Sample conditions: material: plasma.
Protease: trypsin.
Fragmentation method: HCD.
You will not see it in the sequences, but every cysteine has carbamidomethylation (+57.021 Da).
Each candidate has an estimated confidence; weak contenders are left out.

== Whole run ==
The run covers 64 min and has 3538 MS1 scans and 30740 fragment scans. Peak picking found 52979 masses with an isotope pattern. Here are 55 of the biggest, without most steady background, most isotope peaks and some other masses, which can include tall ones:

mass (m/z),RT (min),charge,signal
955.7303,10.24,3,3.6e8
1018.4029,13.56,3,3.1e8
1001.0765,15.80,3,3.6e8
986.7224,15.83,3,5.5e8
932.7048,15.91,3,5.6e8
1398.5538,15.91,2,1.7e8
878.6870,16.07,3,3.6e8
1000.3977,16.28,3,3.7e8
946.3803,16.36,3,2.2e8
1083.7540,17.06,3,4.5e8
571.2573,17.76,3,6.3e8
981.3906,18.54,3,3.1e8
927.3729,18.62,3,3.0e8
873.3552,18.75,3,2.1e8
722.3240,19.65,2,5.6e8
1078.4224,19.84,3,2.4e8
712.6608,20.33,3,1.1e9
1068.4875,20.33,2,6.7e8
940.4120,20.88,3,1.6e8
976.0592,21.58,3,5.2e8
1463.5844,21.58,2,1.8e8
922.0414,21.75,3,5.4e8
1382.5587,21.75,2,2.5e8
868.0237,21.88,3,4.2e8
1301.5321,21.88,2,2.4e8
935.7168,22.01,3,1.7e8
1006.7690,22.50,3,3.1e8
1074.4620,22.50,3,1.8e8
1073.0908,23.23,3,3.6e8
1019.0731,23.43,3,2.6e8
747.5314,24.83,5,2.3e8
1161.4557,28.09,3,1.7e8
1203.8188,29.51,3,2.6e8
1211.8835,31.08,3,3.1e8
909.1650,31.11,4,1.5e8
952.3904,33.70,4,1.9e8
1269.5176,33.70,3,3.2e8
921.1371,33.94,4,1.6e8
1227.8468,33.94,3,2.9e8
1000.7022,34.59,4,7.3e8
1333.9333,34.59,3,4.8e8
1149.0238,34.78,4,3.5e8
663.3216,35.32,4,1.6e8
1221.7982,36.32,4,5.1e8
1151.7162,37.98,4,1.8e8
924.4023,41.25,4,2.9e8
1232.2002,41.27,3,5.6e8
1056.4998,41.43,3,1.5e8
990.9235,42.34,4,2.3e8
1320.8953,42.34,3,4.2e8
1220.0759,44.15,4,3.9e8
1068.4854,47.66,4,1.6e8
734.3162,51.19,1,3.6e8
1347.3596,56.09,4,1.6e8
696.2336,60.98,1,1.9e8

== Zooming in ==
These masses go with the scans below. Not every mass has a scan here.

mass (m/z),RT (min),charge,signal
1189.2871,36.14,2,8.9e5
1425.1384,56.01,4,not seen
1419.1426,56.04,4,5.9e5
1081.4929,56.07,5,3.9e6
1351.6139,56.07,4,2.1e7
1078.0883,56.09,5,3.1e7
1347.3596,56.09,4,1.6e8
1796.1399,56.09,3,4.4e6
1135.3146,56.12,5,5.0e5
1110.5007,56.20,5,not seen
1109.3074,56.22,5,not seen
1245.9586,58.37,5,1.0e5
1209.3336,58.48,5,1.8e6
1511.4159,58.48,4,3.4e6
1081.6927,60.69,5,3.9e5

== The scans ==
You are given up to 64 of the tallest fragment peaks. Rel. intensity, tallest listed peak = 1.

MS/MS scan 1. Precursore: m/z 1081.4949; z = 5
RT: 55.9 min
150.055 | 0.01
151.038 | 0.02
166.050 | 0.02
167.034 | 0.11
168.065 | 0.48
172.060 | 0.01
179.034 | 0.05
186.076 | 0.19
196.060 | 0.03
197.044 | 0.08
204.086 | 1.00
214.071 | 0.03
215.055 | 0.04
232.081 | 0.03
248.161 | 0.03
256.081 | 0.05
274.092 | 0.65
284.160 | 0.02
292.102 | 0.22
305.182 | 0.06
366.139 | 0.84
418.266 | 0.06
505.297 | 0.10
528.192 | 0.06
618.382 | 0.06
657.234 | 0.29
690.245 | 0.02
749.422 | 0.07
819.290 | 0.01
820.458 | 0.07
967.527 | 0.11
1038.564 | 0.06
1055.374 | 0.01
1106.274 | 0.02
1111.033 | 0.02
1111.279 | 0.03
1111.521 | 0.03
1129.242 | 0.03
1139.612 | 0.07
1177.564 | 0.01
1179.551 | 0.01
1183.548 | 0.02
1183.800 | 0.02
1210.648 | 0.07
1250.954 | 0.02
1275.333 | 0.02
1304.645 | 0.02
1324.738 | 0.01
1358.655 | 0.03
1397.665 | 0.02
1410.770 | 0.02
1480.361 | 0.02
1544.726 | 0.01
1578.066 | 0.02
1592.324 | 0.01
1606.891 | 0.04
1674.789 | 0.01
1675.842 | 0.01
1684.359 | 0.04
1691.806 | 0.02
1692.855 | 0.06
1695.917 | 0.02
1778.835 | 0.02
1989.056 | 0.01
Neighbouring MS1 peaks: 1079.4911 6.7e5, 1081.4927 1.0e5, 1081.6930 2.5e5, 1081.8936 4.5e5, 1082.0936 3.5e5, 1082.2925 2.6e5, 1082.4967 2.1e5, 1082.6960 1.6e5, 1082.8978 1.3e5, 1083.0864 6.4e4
Peak assignments:
HexNAc-2H2O oxonium	168.065
HexNAc-H2O oxonium	186.076
HexNAc oxonium	204.086
y2	248.161
NeuAc-H2O oxonium	274.092
int. SPV	284.160
NeuAc oxonium	292.102
y3	305.182
HexHexNAc oxonium	366.139
y4	418.266
y5	505.297
Hex2HexNAc oxonium	528.192
y6	618.382
HexHexNAcNeuAc oxonium	657.234
y7	749.422
y8	820.458
y9	967.527
y10	1038.564
y11	1139.612
b11-NH3	1177.564
y12	1210.648
Y4^3+	1304.645
Y5^3+	1358.655
y14	1410.770
y16	1606.891
Y1^2+	1692.855
Assignment: QLAHQSNSTNIFFSPVSIATAFAMLSLGTK plus an N-glycan near 2222 Da; its composition is open - good

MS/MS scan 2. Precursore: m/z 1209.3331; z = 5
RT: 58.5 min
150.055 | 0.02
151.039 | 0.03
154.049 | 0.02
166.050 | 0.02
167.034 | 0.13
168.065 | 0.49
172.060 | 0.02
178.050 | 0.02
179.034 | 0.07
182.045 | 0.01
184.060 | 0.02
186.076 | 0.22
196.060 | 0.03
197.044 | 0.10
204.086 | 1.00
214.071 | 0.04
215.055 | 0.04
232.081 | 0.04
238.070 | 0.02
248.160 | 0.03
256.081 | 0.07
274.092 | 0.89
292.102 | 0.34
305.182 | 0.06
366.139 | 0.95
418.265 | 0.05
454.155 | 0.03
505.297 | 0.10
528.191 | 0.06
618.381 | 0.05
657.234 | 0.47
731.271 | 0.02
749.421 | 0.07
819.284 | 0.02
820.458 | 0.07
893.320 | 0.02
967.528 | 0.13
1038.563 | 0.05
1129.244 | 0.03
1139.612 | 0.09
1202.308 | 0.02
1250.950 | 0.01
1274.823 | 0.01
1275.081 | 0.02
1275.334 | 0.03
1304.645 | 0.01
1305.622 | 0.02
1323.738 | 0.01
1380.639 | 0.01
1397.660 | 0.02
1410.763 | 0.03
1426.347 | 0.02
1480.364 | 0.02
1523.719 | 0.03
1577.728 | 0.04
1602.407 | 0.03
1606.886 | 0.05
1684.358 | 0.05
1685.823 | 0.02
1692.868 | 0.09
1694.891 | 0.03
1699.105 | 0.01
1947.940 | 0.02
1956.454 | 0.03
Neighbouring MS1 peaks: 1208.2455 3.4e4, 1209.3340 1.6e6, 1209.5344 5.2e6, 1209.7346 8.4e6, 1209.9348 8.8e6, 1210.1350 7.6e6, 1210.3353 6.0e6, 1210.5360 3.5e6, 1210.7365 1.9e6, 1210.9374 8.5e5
Peak assignments:
HexNAc-2H2O oxonium	168.065
HexNAc-H2O oxonium	186.076
HexNAc oxonium	204.086
y2	248.160
NeuAc-H2O oxonium	274.092
NeuAc oxonium	292.102
y3	305.182
HexHexNAc oxonium	366.139
y4	418.265
y5	505.297
Hex2HexNAc oxonium	528.191
y6	618.381
HexHexNAcNeuAc oxonium	657.234
y7	749.421
y8	820.458
y9	967.528
y10	1038.563
y11	1139.612
Y4^3+	1304.645
y13	1323.738
y14	1410.763
y16	1606.886
Y1^2+	1692.868
Y4^2+	1956.454
Assignment: QLAHQSN[Glycan:HexNAc5Hex6NeuAc3]STNIFFSPVSIATAFAMLSLGTK - good

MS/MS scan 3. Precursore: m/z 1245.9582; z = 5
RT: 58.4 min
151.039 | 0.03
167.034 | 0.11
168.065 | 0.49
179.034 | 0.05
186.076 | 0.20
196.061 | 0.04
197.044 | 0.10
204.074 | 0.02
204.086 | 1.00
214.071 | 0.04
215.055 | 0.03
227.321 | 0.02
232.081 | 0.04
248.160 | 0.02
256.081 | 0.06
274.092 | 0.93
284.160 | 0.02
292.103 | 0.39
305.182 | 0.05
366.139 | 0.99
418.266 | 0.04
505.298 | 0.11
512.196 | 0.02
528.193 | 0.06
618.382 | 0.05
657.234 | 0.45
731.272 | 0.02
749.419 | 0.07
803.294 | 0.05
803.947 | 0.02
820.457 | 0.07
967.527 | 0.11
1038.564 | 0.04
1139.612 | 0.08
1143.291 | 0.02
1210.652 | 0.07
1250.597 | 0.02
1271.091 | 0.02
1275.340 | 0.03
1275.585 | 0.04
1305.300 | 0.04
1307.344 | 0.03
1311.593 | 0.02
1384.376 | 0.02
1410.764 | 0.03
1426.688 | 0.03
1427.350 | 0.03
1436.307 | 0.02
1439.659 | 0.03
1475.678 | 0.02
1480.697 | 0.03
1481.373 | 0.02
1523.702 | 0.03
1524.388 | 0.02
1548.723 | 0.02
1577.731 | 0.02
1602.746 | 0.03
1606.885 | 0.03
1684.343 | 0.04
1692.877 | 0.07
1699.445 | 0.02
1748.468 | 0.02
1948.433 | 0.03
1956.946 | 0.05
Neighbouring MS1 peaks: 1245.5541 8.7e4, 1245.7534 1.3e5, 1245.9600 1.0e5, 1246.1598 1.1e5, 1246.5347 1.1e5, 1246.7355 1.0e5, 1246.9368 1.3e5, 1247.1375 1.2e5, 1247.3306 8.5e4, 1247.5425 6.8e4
Peak assignments: nothing assigned
Assignment: not identified

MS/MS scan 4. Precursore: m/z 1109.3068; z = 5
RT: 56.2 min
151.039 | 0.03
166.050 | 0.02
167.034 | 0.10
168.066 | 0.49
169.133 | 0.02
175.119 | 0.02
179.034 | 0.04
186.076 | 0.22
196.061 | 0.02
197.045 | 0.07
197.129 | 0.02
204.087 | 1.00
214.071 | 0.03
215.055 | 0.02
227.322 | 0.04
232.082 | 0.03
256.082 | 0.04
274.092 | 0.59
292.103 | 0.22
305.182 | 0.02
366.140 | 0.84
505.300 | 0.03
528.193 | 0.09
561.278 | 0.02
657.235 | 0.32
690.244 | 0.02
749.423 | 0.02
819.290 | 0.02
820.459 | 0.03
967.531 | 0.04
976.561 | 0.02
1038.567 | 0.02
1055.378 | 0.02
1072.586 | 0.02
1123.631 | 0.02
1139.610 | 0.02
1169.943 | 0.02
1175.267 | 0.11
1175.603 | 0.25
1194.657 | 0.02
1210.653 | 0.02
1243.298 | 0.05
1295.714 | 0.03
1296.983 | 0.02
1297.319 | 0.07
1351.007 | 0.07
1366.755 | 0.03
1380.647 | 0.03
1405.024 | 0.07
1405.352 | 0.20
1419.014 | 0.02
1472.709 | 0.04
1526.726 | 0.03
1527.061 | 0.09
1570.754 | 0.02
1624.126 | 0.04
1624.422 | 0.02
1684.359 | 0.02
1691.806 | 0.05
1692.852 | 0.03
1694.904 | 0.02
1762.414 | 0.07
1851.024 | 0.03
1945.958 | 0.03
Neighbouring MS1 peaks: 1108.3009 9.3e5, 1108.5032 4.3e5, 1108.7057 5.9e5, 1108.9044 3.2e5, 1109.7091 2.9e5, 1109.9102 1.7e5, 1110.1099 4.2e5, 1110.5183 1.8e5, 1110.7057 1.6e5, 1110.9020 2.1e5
Peak assignments: nothing assigned
Assignment: none found

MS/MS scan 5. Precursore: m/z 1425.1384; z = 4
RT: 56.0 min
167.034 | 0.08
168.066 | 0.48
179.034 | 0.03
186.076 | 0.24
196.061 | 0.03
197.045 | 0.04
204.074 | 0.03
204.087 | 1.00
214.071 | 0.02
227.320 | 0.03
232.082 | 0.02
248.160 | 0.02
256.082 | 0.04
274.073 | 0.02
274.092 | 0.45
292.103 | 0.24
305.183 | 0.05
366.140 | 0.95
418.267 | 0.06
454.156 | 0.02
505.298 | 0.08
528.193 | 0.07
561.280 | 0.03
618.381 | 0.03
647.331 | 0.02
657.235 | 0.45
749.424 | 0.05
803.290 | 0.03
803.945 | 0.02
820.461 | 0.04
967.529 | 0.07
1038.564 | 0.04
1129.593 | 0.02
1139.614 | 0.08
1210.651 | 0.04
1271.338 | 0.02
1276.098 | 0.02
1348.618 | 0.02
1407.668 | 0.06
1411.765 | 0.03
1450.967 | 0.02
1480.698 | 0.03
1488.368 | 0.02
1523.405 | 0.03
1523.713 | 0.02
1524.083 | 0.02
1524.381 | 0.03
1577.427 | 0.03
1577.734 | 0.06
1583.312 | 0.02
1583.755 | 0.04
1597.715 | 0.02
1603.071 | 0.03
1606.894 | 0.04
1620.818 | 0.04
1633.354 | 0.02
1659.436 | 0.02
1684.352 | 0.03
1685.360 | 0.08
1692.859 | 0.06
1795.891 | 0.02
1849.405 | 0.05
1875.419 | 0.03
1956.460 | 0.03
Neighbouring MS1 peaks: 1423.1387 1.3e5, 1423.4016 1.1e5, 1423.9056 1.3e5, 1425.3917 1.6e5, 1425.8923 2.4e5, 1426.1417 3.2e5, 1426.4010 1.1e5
Peak assignments:
HexNAc-2H2O oxonium	168.066
HexNAc-H2O oxonium	186.076
HexNAc oxonium	204.087
y2	248.160
y3	305.183
HexHexNAc oxonium	366.140
y4	418.267
y5	505.298
Hex2HexNAc oxonium	528.193
b5-NH3	561.280
y6	618.381
b6-H2O	647.331
y7	749.424
y16^2+	803.945
y8	820.461
y9	967.529
y10	1038.564
y11	1139.614
y12	1210.651
y16	1606.894
Y1^2+	1692.859
Y3^2+	1875.419
Y4^2+	1956.460
Assignment: QLAHQSNSTNIFFSPVSIATAFAMLSLGTK, glycosylated (about 2515 Da of glycan, composition uncertain), taking the precursor as the M+1 isotope peak - good

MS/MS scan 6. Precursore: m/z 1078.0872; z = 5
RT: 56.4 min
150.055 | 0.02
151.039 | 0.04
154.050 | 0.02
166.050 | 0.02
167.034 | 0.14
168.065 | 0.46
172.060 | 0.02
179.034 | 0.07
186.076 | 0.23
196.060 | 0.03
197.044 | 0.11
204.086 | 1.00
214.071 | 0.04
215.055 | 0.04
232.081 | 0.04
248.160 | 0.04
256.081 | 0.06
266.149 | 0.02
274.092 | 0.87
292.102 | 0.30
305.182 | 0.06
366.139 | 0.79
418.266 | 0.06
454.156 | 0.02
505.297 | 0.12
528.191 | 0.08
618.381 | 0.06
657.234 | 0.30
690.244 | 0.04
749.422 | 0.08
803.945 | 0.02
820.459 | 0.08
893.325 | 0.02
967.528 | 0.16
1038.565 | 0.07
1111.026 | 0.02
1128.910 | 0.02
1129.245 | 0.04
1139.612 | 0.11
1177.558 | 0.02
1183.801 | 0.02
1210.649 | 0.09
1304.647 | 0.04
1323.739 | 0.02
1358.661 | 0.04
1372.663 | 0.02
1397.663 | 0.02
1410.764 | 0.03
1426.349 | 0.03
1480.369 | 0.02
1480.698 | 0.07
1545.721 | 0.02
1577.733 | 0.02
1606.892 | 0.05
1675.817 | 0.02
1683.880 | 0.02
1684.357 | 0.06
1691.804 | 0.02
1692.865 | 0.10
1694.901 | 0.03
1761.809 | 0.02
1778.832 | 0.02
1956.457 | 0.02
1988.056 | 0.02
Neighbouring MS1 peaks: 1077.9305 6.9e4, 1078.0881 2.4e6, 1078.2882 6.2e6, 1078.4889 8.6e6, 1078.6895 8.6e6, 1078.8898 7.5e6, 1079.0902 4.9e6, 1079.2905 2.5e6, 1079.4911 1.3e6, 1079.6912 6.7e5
Peak assignments:
HexNAc-2H2O oxonium	168.065
HexNAc-H2O oxonium	186.076
HexNAc oxonium	204.086
y2	248.160
NeuAc-H2O oxonium	274.092
NeuAc oxonium	292.102
y3	305.182
HexHexNAc oxonium	366.139
y4	418.266
y5	505.297
Hex2HexNAc oxonium	528.191
y6	618.381
HexHexNAcNeuAc oxonium	657.234
y7	749.422
y16^2+	803.945
y8	820.459
y9	967.528
y10	1038.565
Y1^3+	1128.910
Y1^3+ isotope	1129.245
y11	1139.612
b11-NH3	1177.558
y12	1210.649
Y4^3+	1304.647
y13	1323.739
Y5^3+	1358.661
y14	1410.764
y16	1606.892
Y1^2+	1692.865
Y4^2+	1956.457
y19	1988.056
Assignment: QLAHQSN[Glycan:HexNAc4Hex5NeuAc2]STNIFFSPVSIATAFAMLSLGTK - good

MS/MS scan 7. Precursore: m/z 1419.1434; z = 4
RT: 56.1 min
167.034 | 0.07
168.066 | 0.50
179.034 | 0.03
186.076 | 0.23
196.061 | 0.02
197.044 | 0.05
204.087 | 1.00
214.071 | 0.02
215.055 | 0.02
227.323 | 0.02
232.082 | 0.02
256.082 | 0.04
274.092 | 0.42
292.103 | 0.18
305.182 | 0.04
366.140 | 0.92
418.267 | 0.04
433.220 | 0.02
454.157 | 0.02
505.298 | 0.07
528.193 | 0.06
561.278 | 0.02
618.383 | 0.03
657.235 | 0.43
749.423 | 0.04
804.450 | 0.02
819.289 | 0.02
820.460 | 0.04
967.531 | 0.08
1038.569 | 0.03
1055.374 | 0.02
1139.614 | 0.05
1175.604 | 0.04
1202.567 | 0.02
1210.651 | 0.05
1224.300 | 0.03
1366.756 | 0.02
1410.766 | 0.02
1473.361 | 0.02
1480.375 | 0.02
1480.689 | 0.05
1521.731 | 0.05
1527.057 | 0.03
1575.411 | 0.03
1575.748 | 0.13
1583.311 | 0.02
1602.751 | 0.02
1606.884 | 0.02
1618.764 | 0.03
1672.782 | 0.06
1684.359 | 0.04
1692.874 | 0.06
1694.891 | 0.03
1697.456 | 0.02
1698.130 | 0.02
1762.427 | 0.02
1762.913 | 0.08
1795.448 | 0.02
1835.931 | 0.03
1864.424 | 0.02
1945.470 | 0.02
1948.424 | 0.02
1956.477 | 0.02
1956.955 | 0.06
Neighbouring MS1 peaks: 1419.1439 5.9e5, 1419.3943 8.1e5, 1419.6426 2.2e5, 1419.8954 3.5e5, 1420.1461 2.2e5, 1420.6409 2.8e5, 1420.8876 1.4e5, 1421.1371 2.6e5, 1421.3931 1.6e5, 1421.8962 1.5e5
Peak assignments: nothing assigned
Assignment: unassigned

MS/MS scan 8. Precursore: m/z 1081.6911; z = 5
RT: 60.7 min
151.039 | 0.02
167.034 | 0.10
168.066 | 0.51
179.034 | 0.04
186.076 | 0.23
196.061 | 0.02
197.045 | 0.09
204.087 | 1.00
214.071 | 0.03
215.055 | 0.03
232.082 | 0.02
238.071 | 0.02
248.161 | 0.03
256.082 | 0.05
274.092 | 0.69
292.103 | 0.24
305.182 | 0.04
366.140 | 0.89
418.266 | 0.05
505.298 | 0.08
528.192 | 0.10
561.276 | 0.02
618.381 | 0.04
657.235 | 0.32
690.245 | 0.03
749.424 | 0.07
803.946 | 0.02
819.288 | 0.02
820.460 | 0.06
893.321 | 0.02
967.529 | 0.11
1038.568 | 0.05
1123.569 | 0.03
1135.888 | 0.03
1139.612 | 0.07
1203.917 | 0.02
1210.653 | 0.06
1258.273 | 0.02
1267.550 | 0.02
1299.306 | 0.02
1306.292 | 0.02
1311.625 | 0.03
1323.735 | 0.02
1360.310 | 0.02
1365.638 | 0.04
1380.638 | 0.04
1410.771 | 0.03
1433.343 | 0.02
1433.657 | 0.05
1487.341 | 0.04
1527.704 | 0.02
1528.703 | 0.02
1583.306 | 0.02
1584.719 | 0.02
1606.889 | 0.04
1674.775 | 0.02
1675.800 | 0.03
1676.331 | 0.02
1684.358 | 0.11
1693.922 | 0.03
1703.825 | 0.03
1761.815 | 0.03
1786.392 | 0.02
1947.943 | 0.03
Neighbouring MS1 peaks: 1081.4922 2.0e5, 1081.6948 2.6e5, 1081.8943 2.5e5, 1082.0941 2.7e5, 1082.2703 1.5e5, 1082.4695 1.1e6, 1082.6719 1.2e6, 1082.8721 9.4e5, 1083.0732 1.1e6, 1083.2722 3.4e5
Peak assignments: nothing assigned
Assignment: unknown

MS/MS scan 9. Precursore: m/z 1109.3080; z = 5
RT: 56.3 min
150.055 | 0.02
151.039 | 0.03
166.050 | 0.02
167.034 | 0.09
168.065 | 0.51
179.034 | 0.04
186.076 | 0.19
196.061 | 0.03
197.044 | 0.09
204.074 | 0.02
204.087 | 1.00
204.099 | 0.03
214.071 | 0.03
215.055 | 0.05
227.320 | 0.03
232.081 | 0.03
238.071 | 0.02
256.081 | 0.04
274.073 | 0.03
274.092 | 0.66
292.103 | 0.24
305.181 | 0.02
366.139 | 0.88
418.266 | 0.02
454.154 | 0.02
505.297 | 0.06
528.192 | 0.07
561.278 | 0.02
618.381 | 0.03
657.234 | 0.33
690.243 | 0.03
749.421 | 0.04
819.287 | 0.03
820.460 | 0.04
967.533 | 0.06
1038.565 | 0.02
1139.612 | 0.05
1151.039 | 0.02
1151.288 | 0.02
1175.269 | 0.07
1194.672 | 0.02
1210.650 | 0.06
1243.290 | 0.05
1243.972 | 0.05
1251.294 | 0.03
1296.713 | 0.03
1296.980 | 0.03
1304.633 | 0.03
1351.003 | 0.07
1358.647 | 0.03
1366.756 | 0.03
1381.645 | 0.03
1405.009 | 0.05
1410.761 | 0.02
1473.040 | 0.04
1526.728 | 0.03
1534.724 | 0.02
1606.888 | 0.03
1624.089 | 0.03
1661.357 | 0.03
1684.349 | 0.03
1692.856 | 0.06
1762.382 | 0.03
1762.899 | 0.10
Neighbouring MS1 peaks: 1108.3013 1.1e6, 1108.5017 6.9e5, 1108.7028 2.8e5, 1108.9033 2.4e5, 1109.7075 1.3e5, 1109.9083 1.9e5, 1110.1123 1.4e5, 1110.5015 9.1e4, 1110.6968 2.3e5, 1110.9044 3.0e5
Peak assignments:
HexNAc-2H2O oxonium	168.065
HexNAc-H2O oxonium	186.076
HexNAc oxonium	204.087
NeuAc-H2O oxonium	274.092
NeuAc oxonium	292.103
y3	305.181
HexHexNAc oxonium	366.139
y4	418.266
y5	505.297
Hex2HexNAc oxonium	528.192
b5-NH3	561.278
y6	618.381
HexHexNAcNeuAc oxonium	657.234
y7	749.421
y8	820.460
y9	967.533
y10	1038.565
y11	1139.612
y12	1210.650
Y4^3+	1304.633
Y5^3+	1358.647
y14	1410.761
y16	1606.888
Y1^2+	1692.856
Assignment: QLAHQSN[Glycan:HexNAc7Hex4NeuAc1]STNIFFSPVSIATAFAMLSLGTK - good

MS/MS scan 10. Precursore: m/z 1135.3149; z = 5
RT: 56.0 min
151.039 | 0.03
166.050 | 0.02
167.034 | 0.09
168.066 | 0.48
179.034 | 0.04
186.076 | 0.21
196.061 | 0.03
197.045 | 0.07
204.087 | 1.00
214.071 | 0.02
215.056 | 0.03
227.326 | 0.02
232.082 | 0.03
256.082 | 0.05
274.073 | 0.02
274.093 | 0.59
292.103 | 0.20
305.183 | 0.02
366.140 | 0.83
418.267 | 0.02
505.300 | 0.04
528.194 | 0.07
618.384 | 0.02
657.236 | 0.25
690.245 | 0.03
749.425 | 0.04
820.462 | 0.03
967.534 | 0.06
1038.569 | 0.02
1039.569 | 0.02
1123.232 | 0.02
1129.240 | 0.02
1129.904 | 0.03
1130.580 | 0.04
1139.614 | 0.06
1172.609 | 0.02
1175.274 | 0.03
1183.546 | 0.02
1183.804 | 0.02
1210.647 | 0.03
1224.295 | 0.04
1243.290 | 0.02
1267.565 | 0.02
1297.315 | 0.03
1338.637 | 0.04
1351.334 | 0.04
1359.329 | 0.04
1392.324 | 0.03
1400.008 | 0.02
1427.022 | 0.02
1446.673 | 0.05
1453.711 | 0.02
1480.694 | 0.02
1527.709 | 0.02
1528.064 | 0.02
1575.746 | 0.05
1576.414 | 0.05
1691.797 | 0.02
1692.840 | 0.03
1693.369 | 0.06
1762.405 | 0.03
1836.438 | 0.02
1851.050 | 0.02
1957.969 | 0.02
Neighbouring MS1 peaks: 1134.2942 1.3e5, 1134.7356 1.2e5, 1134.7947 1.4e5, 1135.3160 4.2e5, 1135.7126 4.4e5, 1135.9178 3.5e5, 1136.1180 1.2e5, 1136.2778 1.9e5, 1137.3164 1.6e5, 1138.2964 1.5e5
Peak assignments: nothing assigned
Assignment: unknown

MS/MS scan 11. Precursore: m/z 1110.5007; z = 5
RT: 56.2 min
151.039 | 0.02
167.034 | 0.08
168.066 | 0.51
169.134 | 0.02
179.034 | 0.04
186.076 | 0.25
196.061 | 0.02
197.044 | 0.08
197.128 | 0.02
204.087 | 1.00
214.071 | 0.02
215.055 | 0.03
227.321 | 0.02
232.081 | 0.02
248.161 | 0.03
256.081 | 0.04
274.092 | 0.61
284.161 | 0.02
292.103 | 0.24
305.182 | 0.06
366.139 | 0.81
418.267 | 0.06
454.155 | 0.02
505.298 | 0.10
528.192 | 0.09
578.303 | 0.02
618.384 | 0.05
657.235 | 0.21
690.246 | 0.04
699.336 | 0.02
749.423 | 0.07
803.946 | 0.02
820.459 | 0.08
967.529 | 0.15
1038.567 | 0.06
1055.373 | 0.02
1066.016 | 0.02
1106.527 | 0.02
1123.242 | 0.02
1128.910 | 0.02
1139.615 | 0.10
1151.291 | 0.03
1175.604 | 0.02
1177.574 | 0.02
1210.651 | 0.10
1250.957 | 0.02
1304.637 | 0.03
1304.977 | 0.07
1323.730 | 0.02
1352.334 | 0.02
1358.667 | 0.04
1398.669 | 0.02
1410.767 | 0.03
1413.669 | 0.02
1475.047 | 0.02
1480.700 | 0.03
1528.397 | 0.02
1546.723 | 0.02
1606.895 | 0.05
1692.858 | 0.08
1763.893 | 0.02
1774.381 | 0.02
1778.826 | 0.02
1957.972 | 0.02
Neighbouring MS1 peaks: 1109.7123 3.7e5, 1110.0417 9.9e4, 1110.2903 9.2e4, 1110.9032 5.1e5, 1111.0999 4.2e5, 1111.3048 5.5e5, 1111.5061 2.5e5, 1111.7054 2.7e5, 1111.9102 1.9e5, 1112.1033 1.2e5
Peak assignments:
HexNAc-2H2O oxonium	168.066
int. PV-CO	169.134
HexNAc-H2O oxonium	186.076
int. PV	197.128
HexNAc oxonium	204.087
y2	248.161
NeuAc-H2O oxonium	274.092
int. SPV	284.161
NeuAc oxonium	292.103
y3	305.182
HexHexNAc oxonium	366.139
y4	418.267
y5	505.298
Hex2HexNAc oxonium	528.192
b5	578.303
y6	618.384
HexHexNAcNeuAc oxonium	657.235
y7	749.423
y16^2+	803.946
y8	820.459
y9	967.529
y10	1038.567
Y1^3+	1128.910
y11	1139.615
y12	1210.651
Y4^3+	1304.637
Y4^3+ isotope	1304.977
y13	1323.730
Y5^3+	1358.667
y14	1410.767
y16	1606.895
Y1^2+	1692.858
Assignment: QLAHQSNSTNIFFSPVSIATAFAMLSLGTK with an N-glycan of about 2367 Da, composition not settled - good

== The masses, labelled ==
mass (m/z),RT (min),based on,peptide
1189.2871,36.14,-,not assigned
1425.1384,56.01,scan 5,"QLAHQSNSTNIFFSPVSIATAFAMLSLGTK with an N-glycan of about 2515 Da, composition not settled, taking the precursor as the M+1 isotope peak"
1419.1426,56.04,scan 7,not assigned
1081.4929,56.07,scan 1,"QLAHQSNSTNIFFSPVSIATAFAMLSLGTK, glycosylated (about 2222 Da of glycan, composition uncertain)"
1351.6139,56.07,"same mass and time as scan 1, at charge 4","QLAHQSNSTNIFFSPVSIATAFAMLSLGTK, glycosylated (about 2222 Da of glycan, composition uncertain)"
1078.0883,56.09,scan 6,QLAHQSN[Glycan:HexNAc4Hex5NeuAc2]STNIFFSPVSIATAFAMLSLGTK
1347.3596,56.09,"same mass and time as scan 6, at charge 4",QLAHQSN[Glycan:HexNAc4Hex5NeuAc2]STNIFFSPVSIATAFAMLSLGTK
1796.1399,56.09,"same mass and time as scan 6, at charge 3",QLAHQSN[Glycan:HexNAc4Hex5NeuAc2]STNIFFSPVSIATAFAMLSLGTK
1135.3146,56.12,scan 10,not assigned
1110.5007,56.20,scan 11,QLAHQSNSTNIFFSPVSIATAFAMLSLGTK carrying about 2367 Da of N-glycan of unsettled composition
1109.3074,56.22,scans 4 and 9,QLAHQSN[Glycan:HexNAc7Hex4NeuAc1]STNIFFSPVSIATAFAMLSLGTK
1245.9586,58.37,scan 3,not assigned
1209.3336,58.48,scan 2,QLAHQSN[Glycan:HexNAc5Hex6NeuAc3]STNIFFSPVSIATAFAMLSLGTK
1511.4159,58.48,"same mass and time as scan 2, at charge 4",QLAHQSN[Glycan:HexNAc5Hex6NeuAc3]STNIFFSPVSIATAFAMLSLGTK
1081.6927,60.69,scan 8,not assigned